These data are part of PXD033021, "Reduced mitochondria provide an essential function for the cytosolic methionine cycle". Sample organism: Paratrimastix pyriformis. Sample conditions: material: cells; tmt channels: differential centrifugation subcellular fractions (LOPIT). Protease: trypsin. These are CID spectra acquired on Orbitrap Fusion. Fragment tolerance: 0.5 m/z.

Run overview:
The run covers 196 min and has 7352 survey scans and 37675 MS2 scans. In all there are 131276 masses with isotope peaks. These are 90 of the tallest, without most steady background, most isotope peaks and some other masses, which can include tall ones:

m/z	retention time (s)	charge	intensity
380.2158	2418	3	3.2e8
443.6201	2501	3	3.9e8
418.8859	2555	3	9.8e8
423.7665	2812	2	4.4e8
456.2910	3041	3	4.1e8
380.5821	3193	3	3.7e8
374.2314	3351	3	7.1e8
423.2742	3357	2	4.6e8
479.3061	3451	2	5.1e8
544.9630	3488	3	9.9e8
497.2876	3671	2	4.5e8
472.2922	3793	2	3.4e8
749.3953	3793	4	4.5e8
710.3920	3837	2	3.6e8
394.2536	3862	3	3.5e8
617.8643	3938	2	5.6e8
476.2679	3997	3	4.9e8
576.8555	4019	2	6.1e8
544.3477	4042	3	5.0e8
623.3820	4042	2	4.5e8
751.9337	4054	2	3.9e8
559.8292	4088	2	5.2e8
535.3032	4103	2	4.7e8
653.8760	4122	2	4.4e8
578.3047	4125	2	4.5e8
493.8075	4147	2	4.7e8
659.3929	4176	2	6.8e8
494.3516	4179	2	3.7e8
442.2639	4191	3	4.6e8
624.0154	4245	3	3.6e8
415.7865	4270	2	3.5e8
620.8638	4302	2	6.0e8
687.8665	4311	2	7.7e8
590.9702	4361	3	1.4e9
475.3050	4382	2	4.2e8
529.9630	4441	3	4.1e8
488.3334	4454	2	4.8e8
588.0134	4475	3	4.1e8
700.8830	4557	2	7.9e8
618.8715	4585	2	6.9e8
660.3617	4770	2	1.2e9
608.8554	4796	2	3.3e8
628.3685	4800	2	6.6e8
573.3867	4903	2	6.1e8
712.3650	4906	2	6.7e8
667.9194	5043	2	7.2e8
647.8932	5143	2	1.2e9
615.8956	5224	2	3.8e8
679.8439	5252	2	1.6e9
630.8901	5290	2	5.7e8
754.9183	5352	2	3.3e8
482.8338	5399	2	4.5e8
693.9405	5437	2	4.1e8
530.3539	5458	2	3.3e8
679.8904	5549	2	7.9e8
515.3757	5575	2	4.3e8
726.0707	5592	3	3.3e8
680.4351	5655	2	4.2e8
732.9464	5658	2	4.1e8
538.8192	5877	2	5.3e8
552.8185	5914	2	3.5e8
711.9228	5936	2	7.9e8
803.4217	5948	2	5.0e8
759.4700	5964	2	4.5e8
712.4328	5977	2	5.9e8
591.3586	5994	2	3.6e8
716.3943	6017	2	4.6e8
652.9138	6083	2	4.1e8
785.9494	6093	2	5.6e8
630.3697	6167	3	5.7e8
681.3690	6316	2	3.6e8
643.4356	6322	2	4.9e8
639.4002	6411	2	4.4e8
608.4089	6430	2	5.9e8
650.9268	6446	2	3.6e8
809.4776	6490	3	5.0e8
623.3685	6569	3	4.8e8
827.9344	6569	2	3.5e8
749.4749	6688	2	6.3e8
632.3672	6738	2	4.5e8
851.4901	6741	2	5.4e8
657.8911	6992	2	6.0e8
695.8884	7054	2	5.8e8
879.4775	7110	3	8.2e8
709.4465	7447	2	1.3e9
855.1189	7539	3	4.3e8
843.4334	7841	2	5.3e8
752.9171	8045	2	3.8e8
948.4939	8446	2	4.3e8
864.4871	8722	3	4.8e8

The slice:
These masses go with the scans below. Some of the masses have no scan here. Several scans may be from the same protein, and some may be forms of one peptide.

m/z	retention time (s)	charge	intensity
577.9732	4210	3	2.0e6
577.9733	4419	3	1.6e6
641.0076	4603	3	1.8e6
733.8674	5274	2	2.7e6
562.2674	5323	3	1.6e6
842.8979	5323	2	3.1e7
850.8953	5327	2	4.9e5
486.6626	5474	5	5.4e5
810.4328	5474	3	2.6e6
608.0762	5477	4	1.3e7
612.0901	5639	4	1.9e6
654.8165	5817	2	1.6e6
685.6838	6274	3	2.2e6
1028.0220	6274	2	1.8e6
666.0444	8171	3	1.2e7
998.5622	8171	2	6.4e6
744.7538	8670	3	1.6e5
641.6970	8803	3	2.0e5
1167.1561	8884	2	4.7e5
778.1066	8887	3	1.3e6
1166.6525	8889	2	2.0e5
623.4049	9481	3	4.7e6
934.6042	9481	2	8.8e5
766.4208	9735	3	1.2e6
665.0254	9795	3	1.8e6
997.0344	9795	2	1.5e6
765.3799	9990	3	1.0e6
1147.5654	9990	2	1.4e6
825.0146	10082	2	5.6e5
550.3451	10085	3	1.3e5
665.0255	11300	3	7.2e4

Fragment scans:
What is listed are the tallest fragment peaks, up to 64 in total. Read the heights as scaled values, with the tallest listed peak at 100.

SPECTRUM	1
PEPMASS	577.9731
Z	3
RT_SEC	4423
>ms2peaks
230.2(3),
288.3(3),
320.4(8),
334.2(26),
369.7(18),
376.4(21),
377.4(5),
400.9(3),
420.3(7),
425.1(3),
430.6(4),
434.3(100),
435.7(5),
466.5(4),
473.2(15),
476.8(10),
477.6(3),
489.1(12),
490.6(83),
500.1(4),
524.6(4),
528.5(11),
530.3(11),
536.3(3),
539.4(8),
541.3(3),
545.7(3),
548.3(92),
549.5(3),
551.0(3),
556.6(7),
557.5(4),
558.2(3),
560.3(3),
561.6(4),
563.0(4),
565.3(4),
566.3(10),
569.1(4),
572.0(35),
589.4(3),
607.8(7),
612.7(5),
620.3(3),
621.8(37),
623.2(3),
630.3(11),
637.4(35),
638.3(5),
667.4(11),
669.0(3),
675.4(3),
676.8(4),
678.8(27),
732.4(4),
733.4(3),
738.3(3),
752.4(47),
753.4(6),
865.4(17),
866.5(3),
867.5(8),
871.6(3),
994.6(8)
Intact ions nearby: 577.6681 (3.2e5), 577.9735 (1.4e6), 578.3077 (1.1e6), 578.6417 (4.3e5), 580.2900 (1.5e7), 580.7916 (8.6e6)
Proposed peptide: (+229.16)-GAN(+0.98)GHAEIDFNK(+229.16)
Conf.: 0.95
Peak assignments:
334.2	b5^2
369.7	b6^2
376.4	y1
377.4	y1 M+1
434.3	b7^2
473.2	b3
476.8	y11-H2O^3
489.1	y6-H2O^2 or y6-NH3^2
490.6	b8^2
530.3	b4
548.3	b9^2
572.0	p-H2O^3
621.8	b10^2
630.3	y9^2
637.4	y3
638.3	y3 M+1
667.4	b5
678.8	b11^2 or y10-H2O^2
738.3	b6
752.4	y4
753.4	y4 M+1
865.4	y5
866.5	y5 M+1
867.5	b7
994.6	y6

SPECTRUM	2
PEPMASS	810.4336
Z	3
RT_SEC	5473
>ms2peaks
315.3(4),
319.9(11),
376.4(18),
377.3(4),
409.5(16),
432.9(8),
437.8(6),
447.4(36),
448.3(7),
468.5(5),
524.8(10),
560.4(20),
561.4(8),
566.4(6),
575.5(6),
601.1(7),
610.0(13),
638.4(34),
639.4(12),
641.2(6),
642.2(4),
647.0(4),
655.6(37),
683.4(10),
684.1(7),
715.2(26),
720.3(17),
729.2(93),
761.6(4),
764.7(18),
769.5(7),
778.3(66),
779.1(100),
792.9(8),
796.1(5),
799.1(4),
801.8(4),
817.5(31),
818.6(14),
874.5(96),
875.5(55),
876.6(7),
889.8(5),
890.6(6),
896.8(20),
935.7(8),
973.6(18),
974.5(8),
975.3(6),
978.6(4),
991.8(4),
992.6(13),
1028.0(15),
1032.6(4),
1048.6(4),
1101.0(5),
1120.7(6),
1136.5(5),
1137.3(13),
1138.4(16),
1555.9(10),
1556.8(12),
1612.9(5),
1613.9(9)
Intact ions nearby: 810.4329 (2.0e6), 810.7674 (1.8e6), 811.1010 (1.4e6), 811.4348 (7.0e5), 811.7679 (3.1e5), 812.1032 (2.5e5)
Proposed peptide: (+229.16)-HRDPEALTC(+57.02)FVGPC(+57.02)LAK(+229.16)
Conf.: 0.99
Peak assignments:
319.9	b3^2
376.4	y1
377.3	y1 M+1
409.5	y5^2
432.9	b5^2
437.8	y6^2
447.4	y2
448.3	y2 M+1
468.5	b6^2
524.8	b7^2
560.4	y3
561.4	y3 M+1
566.4	b8-H2O^2
575.5	b8^2
638.4	b3
639.4	b3 M+1
655.6	b9^2
729.2	b10^2
769.5	b11-H2O^2
778.3	b11^2
817.5	y5
818.6	y5 M+1
874.5	y6
875.5	y6 M+1
896.8	y14^2
973.6	y7
974.5	y7 M+1
1048.6	b7
1120.7	y8
1555.9	b11
1556.8	b11 M+1
1612.9	b12

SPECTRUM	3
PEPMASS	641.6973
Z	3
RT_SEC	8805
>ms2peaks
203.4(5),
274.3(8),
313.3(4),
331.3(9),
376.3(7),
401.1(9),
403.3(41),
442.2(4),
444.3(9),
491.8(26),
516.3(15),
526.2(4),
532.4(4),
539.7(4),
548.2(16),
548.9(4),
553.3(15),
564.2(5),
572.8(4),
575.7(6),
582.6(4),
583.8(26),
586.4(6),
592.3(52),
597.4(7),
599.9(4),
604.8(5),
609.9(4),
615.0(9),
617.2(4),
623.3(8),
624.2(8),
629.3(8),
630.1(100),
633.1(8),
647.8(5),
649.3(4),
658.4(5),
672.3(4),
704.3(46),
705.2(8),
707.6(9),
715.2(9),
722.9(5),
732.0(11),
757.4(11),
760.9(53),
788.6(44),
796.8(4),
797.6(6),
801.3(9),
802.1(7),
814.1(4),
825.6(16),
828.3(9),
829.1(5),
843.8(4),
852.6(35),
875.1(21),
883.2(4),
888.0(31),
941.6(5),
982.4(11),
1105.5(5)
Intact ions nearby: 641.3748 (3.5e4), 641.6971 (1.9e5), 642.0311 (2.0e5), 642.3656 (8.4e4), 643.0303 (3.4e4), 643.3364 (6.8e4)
Proposed peptide: (+229.16)-DPSGEPAVLAQLLEVR
Conf.: 0.90
Peak assignments:
274.3	y2
403.3	y3
442.2	b2
491.8	b8^2
516.3	y4
548.2	b9^2
583.8	b10^2
586.4	b4
604.8	y11^2
629.3	y5
647.8	b11^2
704.3	b12^2
715.2	b5
757.4	y6
760.9	b13^2
825.6	b14^2
828.3	y7
875.1	b15^2
883.2	b7
941.6	y8
982.4	b8

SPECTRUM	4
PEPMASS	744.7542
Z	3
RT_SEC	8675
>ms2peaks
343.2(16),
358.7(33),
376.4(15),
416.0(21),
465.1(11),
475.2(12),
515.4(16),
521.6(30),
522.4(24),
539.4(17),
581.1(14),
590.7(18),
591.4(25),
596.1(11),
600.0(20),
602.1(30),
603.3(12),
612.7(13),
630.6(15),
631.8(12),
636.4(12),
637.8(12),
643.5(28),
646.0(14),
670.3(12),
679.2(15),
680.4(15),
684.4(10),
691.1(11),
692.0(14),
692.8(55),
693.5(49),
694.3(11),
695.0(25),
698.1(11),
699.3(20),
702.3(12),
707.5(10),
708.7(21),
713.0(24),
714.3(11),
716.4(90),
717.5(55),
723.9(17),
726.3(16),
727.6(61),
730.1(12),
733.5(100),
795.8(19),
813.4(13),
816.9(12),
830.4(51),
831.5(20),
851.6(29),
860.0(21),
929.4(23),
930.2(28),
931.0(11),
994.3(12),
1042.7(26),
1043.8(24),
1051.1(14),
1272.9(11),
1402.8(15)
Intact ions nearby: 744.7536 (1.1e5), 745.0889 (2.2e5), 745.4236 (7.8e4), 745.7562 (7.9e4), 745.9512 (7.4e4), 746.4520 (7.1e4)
Proposed peptide: (+229.16)-LVSTLWIC(+57.02)SINPENK(+229.16)
Conf.: 0.99
Peak assignments:
343.2	b1
358.7	y4^2
376.4	y1
416.0	y5^2
521.6	b7^2
596.1	y8^2
602.1	b8^2
636.4	b9-H2O^2
692.8	b10-H2O^2
699.3	y4-NH3
702.3	b10^2
716.4	y4
717.5	y4 M+1
813.4	y5-NH3
830.4	y5
831.5	y5 M+1
929.4	b6
1042.7	b7
1402.8	b10

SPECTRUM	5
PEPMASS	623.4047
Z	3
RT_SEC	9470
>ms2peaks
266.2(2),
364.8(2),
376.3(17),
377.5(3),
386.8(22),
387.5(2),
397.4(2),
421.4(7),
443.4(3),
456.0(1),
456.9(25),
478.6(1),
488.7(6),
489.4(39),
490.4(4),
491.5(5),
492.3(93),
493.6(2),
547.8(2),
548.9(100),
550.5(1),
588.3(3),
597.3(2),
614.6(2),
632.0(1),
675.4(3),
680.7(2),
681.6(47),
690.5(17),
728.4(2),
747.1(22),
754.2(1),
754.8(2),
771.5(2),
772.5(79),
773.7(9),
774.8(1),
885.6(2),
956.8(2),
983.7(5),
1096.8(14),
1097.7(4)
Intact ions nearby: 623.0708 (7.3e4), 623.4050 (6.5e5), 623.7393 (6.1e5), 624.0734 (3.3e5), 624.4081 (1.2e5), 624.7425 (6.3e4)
Proposed peptide: (+229.16)-GVATAVLAALPSVLK(+229.16)
Conf.: 0.99
Peak assignments:
376.3	y1
377.5	y1 M+1
386.8	y5^2
421.4	b7^2
443.4	y6^2
456.9	b8^2
489.4	y2
490.4	y2 M+1
492.3	b9^2
548.9	b10^2
597.3	b11^2
675.4	y4
681.6	b13-H2O^2
690.5	b13^2
728.4	b6
747.1	b14^2
772.5	y5
773.7	y5 M+1
885.6	y6
983.7	b9
1096.8	b10
1097.7	b10 M+1

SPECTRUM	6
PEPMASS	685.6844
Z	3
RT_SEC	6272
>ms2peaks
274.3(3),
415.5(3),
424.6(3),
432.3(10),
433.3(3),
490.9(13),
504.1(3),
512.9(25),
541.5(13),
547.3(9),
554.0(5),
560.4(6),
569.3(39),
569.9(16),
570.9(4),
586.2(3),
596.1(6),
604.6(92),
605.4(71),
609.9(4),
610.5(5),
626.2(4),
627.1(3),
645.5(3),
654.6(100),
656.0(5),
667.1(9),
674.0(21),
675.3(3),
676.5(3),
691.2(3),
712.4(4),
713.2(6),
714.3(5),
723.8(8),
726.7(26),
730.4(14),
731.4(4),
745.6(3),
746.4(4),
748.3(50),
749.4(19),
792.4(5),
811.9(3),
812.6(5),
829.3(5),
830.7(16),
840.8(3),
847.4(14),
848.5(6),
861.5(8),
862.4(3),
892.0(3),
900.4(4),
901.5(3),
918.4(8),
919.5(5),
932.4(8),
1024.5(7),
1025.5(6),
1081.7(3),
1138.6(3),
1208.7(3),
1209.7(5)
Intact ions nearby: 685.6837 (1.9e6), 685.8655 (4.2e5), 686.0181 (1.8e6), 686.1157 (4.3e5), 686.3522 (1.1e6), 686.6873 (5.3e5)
Proposed peptide: (+229.16)-FSPDGQYLAVGSGDGTVR
Conf.: 0.99
Peak assignments:
432.3	y4
433.3	y4 M+1
512.9	b7^2
547.3	y5
569.3	b8^2
604.6	b9^2
654.6	b10^2
674.0	b11-H2O^2
676.5	b4
691.2	y7
726.7	b12^2
730.4	y8-H2O
748.3	y8
749.4	y8 M+1
812.6	b14^2
847.4	y9
848.5	y9 M+1
861.5	b6
862.4	b6 M+1
900.4	y10-H2O
901.5	y10-H2O M+1
918.4	y10
919.5	y10 M+1
1024.5	b7
1208.7	b9

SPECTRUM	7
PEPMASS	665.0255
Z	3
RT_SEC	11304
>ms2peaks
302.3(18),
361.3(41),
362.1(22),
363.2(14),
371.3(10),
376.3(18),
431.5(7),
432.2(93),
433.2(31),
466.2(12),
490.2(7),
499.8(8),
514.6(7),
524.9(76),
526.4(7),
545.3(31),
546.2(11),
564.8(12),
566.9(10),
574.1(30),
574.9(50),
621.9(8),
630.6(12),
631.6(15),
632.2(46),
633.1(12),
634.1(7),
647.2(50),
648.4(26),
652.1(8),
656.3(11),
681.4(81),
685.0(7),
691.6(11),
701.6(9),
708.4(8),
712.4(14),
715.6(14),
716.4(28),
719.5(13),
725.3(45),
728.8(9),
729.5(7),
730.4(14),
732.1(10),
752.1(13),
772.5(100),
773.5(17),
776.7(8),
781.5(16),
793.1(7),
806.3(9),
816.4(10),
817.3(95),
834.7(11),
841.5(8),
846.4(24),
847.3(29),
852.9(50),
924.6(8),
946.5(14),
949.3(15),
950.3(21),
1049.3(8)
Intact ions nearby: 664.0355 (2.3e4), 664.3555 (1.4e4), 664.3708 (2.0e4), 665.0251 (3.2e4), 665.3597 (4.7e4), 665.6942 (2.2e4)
Proposed peptide: (+229.16)-TLGFWDVVDVSLAADR
Conf.: 0.99
Peak assignments:
361.3	y3
432.2	y4
433.2	y4 M+1
545.3	y5
546.2	y5 M+1
574.1	b8^2
632.2	y6
633.1	y6 M+1
681.4	b10^2
725.3	b11^2
772.5	b12-H2O^2
781.5	b12^2
816.4	b5-H2O
817.3	b13^2
846.4	y8
852.9	b14^2
949.3	b6

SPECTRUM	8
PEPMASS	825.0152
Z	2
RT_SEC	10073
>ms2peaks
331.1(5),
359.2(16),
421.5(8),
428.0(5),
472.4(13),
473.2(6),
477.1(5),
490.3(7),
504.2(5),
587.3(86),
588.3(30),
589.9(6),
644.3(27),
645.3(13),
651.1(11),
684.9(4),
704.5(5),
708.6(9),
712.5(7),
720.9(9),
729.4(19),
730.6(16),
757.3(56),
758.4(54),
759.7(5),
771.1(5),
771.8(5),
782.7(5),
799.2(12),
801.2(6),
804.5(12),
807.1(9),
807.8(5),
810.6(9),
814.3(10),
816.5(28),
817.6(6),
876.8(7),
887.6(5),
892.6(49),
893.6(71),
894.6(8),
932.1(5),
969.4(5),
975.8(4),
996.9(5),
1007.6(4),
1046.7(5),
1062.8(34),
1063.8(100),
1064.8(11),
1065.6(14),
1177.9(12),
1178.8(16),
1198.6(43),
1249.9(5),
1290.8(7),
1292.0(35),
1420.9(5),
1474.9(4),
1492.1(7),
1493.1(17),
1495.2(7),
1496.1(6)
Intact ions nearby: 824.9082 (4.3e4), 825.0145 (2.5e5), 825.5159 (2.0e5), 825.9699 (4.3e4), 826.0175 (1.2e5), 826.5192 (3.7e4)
Proposed peptide: (+229.16)-ELDGLPPLIALLR
Conf.: 0.99
Peak assignments:
359.2	b1
472.4	y4 or b2
587.3	b3
588.3	b3 M+1
644.3	b4
645.3	b4 M+1
729.4	a5
757.3	b5
892.6	y8
1046.7	b8-H2O
1062.8	y10
1177.9	y11 or b9
1290.8	y12
1474.9	b12

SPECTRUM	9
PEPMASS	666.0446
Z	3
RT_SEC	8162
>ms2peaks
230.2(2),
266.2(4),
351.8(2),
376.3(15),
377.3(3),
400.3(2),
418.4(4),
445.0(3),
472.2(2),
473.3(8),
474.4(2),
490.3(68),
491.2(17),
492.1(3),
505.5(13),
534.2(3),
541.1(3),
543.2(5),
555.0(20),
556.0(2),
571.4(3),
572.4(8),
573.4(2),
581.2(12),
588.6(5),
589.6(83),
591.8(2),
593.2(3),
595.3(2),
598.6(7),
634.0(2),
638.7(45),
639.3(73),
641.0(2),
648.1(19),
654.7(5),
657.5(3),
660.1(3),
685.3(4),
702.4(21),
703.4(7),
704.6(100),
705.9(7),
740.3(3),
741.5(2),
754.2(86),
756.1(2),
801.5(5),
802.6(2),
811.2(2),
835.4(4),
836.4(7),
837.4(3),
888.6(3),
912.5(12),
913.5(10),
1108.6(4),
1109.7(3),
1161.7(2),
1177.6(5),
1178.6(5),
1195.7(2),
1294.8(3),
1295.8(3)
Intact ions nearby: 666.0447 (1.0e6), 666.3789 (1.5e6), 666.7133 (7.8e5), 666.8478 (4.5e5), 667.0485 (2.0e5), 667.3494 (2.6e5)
Proposed peptide: (+229.16)-EYAFGDPVSVLVNK(+229.16)
Conf.: 0.99
Peak assignments:
351.8	y4^2
376.3	y1
377.3	y1 M+1
445.0	y6^2
472.2	y2-H2O
473.3	y2-NH3
474.4	y2-NH3 M+1
490.3	y2
491.2	y2 M+1
505.5	b7^2
543.2	y8^2
555.0	b8^2
571.4	y3-H2O
572.4	y3-NH3
573.4	y3-NH3 M+1
589.6	y3 or b9-H2O^2
593.2	b3
638.7	b10-H2O^2
648.1	b10^2
702.4	y4 or y11^2
704.6	b11^2
740.3	b4
754.2	b12^2
801.5	y5
802.6	y5 M+1
888.6	y6
912.5	b6
1108.6	b8
1109.7	b8 M+1
1177.6	b9-H2O
1178.6	b9-H2O M+1
1195.7	b9
1294.8	b10
1295.8	b10 M+1

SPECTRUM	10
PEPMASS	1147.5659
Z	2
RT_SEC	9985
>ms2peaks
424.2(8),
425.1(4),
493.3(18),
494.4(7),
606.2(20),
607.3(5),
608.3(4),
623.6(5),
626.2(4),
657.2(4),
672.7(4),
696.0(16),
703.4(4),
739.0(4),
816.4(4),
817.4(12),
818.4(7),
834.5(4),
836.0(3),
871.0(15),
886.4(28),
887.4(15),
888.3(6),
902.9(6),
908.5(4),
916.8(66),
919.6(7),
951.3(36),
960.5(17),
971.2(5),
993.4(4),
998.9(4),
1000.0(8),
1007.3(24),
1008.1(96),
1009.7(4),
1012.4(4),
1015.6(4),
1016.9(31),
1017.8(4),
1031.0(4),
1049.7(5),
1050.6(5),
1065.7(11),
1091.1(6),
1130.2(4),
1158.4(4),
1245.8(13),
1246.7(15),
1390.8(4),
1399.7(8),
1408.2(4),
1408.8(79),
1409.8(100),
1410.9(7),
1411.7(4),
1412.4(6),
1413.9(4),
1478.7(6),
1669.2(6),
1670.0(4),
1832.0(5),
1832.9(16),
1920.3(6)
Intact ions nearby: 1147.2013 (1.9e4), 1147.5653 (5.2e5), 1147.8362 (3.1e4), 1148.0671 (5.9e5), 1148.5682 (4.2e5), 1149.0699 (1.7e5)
Proposed peptide: (+229.16)-VGPYGNPTETYPYYSLPF
Conf.: 0.90
Peak assignments:
626.2	y5
703.4	b5
817.4	b6
818.4	b6 M+1
886.4	y7
887.4	y7 M+1
1015.6	b8
1049.7	y8
1245.8	b10
1390.8	b11-H2O
1408.8	b11
1832.0	b14

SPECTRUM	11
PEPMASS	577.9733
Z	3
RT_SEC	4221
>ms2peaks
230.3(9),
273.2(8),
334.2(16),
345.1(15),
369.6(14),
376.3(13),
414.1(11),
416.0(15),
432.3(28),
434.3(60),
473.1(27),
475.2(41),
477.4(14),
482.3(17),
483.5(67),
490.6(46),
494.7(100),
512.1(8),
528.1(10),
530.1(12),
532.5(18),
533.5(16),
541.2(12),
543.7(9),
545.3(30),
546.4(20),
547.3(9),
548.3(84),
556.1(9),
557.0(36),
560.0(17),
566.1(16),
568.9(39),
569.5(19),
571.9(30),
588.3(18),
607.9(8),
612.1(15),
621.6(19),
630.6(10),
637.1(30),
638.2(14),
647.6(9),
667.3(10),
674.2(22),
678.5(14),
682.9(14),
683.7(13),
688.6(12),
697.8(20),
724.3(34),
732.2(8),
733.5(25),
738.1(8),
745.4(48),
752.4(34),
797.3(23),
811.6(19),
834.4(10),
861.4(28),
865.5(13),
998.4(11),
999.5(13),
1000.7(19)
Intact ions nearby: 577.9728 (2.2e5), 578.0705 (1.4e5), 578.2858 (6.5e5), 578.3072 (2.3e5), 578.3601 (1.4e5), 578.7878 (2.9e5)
The same precursor as scan 1, but 3 min earlier. Shared peaks include that scan's b6^2, b7^2, b9^2, y1, y3, y4, y5 and y9^2.
Proposed peptide: (+229.16)-GAN(+0.98)GHAEIDFNK(+229.16)
Conf.: 0.95
Peak assignments:
334.2	b5^2
369.6	b6^2
376.3	y1
434.3	b7^2
473.1	b3
490.6	b8^2 or y2
530.1	b4
548.3	b9^2
571.9	p-H2O^3
630.6	y9^2
637.1	y3
638.2	y3 M+1
667.3	b5
752.4	y4
865.5	y5

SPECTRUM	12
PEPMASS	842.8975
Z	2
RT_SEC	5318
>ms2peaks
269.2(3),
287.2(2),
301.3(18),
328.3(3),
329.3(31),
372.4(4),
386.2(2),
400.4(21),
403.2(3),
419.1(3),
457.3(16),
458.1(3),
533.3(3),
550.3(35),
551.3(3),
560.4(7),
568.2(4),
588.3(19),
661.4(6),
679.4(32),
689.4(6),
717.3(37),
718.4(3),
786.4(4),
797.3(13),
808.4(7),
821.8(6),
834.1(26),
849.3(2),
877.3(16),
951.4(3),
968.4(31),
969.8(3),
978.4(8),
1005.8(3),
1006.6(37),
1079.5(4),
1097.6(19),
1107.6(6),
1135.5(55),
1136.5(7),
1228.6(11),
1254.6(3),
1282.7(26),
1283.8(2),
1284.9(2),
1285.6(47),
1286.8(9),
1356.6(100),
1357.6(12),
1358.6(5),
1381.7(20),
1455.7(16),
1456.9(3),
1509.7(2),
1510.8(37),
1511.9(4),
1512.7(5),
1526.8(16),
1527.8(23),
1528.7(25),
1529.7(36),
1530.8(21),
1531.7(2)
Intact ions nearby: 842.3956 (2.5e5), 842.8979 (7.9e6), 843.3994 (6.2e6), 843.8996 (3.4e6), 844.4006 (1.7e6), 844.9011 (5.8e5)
Proposed peptide: (+229.16)-VAGMEC(+57.02)EEFVER
Conf.: 0.99
Peak assignments:
287.2	y2-NH3
301.3	a1
329.3	b1
372.4	a2
386.2	y3-NH3
400.4	b2
403.2	y3
457.3	b3
458.1	b3 M+1
533.3	y4-NH3
550.3	y4
551.3	y4 M+1
560.4	a4
588.3	b4
661.4	y5-H2O
679.4	y5
689.4	a5
717.3	b5
718.4	b5 M+1
808.4	y6
834.1	p-H2O^2
877.3	b6
951.4	y7-NH3
968.4	y7
978.4	a7
1006.6	b7
1079.5	y8-H2O
1097.6	y8
1107.6	a8
1135.5	b8
1136.5	b8 M+1
1228.6	y9
1254.6	a9
1282.7	b9
1283.8	b9 M+1
1285.6	y10
1286.8	y10 M+1
1356.6	y11
1357.6	y11 M+1
1381.7	b10
1510.8	b11
1511.9	b11 M+1

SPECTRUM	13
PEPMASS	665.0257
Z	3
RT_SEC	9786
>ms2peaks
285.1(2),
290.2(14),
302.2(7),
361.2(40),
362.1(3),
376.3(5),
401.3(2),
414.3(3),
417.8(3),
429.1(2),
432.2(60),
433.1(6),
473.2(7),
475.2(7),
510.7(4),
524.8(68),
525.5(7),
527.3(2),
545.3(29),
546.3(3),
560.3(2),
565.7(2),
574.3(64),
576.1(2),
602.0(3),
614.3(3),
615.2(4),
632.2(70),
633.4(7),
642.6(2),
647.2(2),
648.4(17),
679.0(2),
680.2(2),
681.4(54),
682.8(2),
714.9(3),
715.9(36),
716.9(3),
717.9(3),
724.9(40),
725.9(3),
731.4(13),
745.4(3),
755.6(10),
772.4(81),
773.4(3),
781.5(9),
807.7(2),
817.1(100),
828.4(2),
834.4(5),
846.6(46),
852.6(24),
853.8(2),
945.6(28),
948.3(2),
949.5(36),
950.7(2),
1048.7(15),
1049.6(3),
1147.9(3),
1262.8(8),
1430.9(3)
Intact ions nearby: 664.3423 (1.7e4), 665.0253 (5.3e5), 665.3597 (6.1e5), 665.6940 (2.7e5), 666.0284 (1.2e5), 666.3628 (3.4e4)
The same precursor as scan 7, but 25 min earlier. Shared peaks include that scan's b11^2, b12^2, b13^2, b14^2, y3, y4, y5 and y8.
Proposed peptide: (+229.16)-TLGFWDVVDVSLAADR
Conf.: 0.99
Peak assignments:
290.2	y2
361.2	y3
362.1	y3 M+1
414.3	y4-H2O
432.2	y4
433.1	y4 M+1
473.2	y9^2
524.8	b7^2
527.3	y5-H2O
545.3	y5
546.3	y5 M+1
574.3	b8^2
614.3	y6-H2O
632.2	y6 or b9^2
648.4	b4
681.4	b10^2
715.9	b11-H2O^2
724.9	b11^2
731.4	y7
772.4	b12-H2O^2
781.5	b12^2
817.1	b13^2
828.4	y8-H2O
834.4	b5
846.6	y8
852.6	b14^2
945.6	y9
949.5	b6
950.7	b6 M+1
1048.7	b7
1049.6	b7 M+1
1262.8	b9

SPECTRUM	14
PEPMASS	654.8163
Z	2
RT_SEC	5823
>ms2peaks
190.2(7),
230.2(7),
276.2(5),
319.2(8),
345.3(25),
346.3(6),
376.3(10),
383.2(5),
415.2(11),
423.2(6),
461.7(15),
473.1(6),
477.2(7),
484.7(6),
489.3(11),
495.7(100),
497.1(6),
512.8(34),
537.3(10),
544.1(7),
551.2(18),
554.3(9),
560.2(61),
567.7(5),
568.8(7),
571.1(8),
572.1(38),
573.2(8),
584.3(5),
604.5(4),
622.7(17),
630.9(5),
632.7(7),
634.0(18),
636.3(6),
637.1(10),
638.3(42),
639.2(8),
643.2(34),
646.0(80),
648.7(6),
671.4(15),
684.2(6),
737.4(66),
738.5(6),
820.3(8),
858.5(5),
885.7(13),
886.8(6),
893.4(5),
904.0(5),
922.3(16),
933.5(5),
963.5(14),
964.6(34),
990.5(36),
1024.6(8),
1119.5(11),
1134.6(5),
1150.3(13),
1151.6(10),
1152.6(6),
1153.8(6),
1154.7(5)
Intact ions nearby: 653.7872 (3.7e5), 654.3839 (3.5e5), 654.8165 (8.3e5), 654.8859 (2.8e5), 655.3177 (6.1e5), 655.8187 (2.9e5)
Proposed peptide: (+42.01)-M(+15.99)EPGVVTNFTR
Conf.: 0.99
Peak assignments:
276.2	y2
319.2	b2
423.2	y3
473.1	b4
495.7	y9^2
537.3	y4
554.3	b5-H2O
560.2	y10^2
572.1	b5
573.2	b5 M+1
638.3	y5
639.2	y5 M+1
646.0	p-H2O^2
671.4	b6
737.4	y6
738.5	y6 M+1
893.4	y8
990.5	y9
1119.5	y10
1134.6	b10

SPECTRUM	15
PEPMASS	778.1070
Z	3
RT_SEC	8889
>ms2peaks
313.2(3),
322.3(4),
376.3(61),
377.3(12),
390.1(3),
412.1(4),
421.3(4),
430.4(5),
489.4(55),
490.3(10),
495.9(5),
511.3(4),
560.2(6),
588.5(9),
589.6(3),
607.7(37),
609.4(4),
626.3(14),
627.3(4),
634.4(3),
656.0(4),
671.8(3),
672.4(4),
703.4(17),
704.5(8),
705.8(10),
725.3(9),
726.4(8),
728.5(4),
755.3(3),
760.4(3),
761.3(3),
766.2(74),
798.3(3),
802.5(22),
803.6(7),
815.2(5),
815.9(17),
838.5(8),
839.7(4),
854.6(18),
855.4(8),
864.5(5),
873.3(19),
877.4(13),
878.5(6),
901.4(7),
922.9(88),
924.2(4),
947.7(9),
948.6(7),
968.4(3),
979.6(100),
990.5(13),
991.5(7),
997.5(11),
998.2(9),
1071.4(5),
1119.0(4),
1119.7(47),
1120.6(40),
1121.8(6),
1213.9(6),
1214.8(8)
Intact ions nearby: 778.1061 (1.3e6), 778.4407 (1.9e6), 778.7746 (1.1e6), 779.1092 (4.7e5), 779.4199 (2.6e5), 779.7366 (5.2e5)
Proposed peptide: (+229.16)-C(+57.02)PFGSVLEPSQVVDVLK(+229.16)
Conf.: 0.99
Peak assignments:
376.3	y1
377.3	y1 M+1
390.1	b1
489.4	y2
490.3	y2 M+1
588.5	y3
589.6	y3 M+1
607.7	y9^2
634.4	b3
703.4	y4
704.5	y4 M+1
728.5	y11^2
760.4	b5-H2O
766.2	b12^2
802.5	y5
803.6	y5 M+1
815.9	b13^2
873.3	b14^2
877.4	b6
878.5	b6 M+1
922.9	b15^2
990.5	b7
991.5	b7 M+1
1119.7	b8
1120.6	b8 M+1
1213.9	y9

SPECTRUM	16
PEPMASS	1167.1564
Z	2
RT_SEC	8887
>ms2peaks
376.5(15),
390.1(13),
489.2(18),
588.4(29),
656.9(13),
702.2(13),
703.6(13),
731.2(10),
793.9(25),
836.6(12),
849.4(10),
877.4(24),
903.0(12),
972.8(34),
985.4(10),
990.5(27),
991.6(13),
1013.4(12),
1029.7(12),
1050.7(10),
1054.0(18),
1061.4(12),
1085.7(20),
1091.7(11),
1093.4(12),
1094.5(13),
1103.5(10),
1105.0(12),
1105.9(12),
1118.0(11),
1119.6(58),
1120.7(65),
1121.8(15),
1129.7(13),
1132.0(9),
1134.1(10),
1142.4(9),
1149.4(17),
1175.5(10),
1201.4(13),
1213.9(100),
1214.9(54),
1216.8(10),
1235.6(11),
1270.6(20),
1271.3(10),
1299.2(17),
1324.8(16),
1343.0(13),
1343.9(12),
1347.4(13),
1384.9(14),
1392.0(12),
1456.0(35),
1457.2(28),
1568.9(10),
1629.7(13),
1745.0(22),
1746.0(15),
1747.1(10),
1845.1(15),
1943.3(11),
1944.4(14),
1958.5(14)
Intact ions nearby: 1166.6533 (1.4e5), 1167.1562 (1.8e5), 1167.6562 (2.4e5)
Proposed peptide: (+229.16)-C(+57.02)PFGSVLEPSQVVDVLK(+229.16) via the M+1 peak
Conf.: 0.99
Peak assignments:
376.5	y1
390.1	b1
489.2	y2
588.4	y3
703.6	y4
849.4	a6
877.4	b6
990.5	b7
991.6	b7 M+1
1029.7	y7
1091.7	a8
1119.6	b8
1213.9	y9
1214.9	y9 M+1
1216.8	b9
1324.8	y10-H2O
1343.0	y10
1343.9	y10 M+1
1456.0	y11
1745.0	b14
1746.0	b14 M+1
1943.3	y16
1944.4	y16 M+1

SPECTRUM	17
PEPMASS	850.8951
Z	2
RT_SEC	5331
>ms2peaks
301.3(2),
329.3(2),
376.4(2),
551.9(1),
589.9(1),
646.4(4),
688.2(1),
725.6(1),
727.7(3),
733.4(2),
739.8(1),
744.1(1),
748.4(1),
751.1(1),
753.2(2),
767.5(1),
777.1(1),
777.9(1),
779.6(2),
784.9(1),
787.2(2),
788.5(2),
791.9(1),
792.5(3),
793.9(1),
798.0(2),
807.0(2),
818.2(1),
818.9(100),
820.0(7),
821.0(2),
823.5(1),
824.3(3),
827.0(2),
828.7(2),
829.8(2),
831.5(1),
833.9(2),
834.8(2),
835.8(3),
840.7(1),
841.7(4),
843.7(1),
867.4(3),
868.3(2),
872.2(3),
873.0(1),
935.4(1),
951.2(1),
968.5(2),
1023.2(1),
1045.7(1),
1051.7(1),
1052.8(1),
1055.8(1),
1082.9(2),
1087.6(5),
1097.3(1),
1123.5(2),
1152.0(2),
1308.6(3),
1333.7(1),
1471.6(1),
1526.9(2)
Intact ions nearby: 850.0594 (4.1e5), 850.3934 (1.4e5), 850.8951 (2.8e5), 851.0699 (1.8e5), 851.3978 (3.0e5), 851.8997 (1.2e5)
Proposed peptide: (+229.16)-VAGM(+15.99)EC(+57.02)EEFVER
Conf.: 0.90
Peak assignments:
1123.5	a8

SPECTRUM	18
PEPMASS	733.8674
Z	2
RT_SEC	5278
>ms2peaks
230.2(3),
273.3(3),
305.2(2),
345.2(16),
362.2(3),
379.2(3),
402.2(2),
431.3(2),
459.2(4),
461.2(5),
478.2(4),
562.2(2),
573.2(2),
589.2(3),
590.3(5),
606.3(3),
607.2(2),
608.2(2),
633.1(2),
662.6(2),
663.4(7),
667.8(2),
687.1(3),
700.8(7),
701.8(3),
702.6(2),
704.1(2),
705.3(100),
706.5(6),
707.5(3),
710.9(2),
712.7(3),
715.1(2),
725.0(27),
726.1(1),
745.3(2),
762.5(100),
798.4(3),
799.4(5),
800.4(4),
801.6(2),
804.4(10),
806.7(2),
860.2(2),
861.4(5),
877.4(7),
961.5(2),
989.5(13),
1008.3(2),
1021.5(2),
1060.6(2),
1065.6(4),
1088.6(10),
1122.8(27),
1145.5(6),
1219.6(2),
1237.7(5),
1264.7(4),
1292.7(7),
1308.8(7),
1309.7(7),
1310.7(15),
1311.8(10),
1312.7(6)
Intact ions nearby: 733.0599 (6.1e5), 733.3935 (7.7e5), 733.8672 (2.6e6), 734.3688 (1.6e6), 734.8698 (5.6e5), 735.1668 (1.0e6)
Proposed peptide: (+229.16)-DGGMDVGQVGFR
Conf.: 0.99
Peak assignments:
305.2	y2-NH3
345.2	b1
362.2	y3-NH3
379.2	y3
402.2	b2
431.3	a3
459.2	b3
461.2	y4-NH3
478.2	y4
590.3	b4
606.3	y5
663.4	y6
705.3	b5
706.5	b5 M+1
725.0	p-H2O^2
762.5	y7
804.4	b6
861.4	b7
877.4	y8
989.5	b8
1065.6	y10
1088.6	b9
1145.5	b10
1264.7	a11
1292.7	b11

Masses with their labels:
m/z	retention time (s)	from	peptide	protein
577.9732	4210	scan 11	(+229.16)-GAN(+0.98)GHAEIDFNK(+229.16)	Fe-hydrogenase (A0ABQ8UGQ1)
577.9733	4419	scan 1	(+229.16)-GAN(+0.98)GHAEIDFNK(+229.16)	Fe-hydrogenase (A0ABQ8UGQ1)
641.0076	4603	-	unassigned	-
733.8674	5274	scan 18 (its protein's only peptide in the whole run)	(+229.16)-DGGMDVGQVGFR	Coiled-coil protein (A0ABQ8UDZ8) (rests on one peptide)
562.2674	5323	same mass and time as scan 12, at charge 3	(+229.16)-VAGMEC(+57.02)EEFVER	Fe-hydrogenase (A0ABQ8UGQ1)
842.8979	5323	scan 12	(+229.16)-VAGMEC(+57.02)EEFVER	Fe-hydrogenase (A0ABQ8UGQ1)
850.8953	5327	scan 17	(+229.16)-VAGM(+15.99)EC(+57.02)EEFVER	Fe-hydrogenase (A0ABQ8UGQ1)
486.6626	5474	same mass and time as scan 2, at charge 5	(+229.16)-HRDPEALTC(+57.02)FVGPC(+57.02)LAK(+229.16)	Fe-hydrogenase (A0ABQ8UGQ1)
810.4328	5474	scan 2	(+229.16)-HRDPEALTC(+57.02)FVGPC(+57.02)LAK(+229.16)	Fe-hydrogenase (A0ABQ8UGQ1)
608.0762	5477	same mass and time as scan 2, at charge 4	(+229.16)-HRDPEALTC(+57.02)FVGPC(+57.02)LAK(+229.16)	Fe-hydrogenase (A0ABQ8UGQ1)
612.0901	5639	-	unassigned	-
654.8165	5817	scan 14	(+42.01)-M(+15.99)EPGVVTNFTR	Fe-hydrogenase (A0ABQ8UGQ1)
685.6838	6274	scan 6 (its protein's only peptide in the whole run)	(+229.16)-FSPDGQYLAVGSGDGTVR	Autophagy-related protein 9 (A0ABQ8U9Q2) (rests on one peptide)
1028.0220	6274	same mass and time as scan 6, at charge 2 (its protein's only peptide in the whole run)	(+229.16)-FSPDGQYLAVGSGDGTVR	Autophagy-related protein 9 (A0ABQ8U9Q2) (rests on one peptide)
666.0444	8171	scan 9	(+229.16)-EYAFGDPVSVLVNK(+229.16)	Transmembrane 9 superfamily member (A0ABQ8UQ47)
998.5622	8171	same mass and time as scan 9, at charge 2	(+229.16)-EYAFGDPVSVLVNK(+229.16)	Transmembrane 9 superfamily member (A0ABQ8UQ47)
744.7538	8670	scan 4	(+229.16)-LVSTLWIC(+57.02)SINPENK(+229.16)	Vacuolar protein 8 (A0ABQ8UMI9)
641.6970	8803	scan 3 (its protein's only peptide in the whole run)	(+229.16)-DPSGEPAVLAQLLEVR	Uncharacterized protein (A0ABQ8UFC1) (rests on one peptide)
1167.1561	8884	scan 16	(+229.16)-C(+57.02)PFGSVLEPSQVVDVLK(+229.16) via the M+1 peak	Fe-hydrogenase (A0ABQ8UGQ1)
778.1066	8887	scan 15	(+229.16)-C(+57.02)PFGSVLEPSQVVDVLK(+229.16)	Fe-hydrogenase (A0ABQ8UGQ1)
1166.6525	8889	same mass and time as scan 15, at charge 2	(+229.16)-C(+57.02)PFGSVLEPSQVVDVLK(+229.16)	Fe-hydrogenase (A0ABQ8UGQ1)
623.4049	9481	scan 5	(+229.16)-GVATAVLAALPSVLK(+229.16)	Fe-hydrogenase (A0ABQ8UGQ1)
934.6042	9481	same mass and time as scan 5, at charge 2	(+229.16)-GVATAVLAALPSVLK(+229.16)	Fe-hydrogenase (A0ABQ8UGQ1)
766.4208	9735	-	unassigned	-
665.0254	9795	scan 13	(+229.16)-TLGFWDVVDVSLAADR	Fe-hydrogenase (A0ABQ8UGQ1)
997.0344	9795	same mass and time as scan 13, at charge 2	(+229.16)-TLGFWDVVDVSLAADR	Fe-hydrogenase (A0ABQ8UGQ1)
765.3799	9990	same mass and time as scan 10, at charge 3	(+229.16)-VGPYGNPTETYPYYSLPF	Transmembrane 9 superfamily member (A0ABQ8UQ47)
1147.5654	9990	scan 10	(+229.16)-VGPYGNPTETYPYYSLPF	Transmembrane 9 superfamily member (A0ABQ8UQ47)
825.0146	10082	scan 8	(+229.16)-ELDGLPPLIALLR	Vacuolar protein 8 (A0ABQ8UMI9)
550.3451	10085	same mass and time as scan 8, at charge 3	(+229.16)-ELDGLPPLIALLR	Vacuolar protein 8 (A0ABQ8UMI9)
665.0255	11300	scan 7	(+229.16)-TLGFWDVVDVSLAADR	Fe-hydrogenase (A0ABQ8UGQ1)

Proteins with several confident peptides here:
- Scans 1, 2, 5, 7, 11, 12, 13, 14, 15, 16 and 17: 7 peptides of Fe-hydrogenase (PAPYR_8158, A0ABQ8UGQ1). These scans cover residues 1-11, 187-198, 209-225, 258-285, 333-349 and 408-422 of its 592 residues.
- Scans 4 and 8: 2 peptides of Vacuolar protein 8 (PAPYR_4553, A0ABQ8UMI9). These scans cover residues 496-508 and 600-614 of its 940 residues.
- Scans 9 and 10: 2 peptides of Transmembrane 9 superfamily member (PAPYR_2327, A0ABQ8UQ47). These scans cover residues 25-56 of its 592 residues.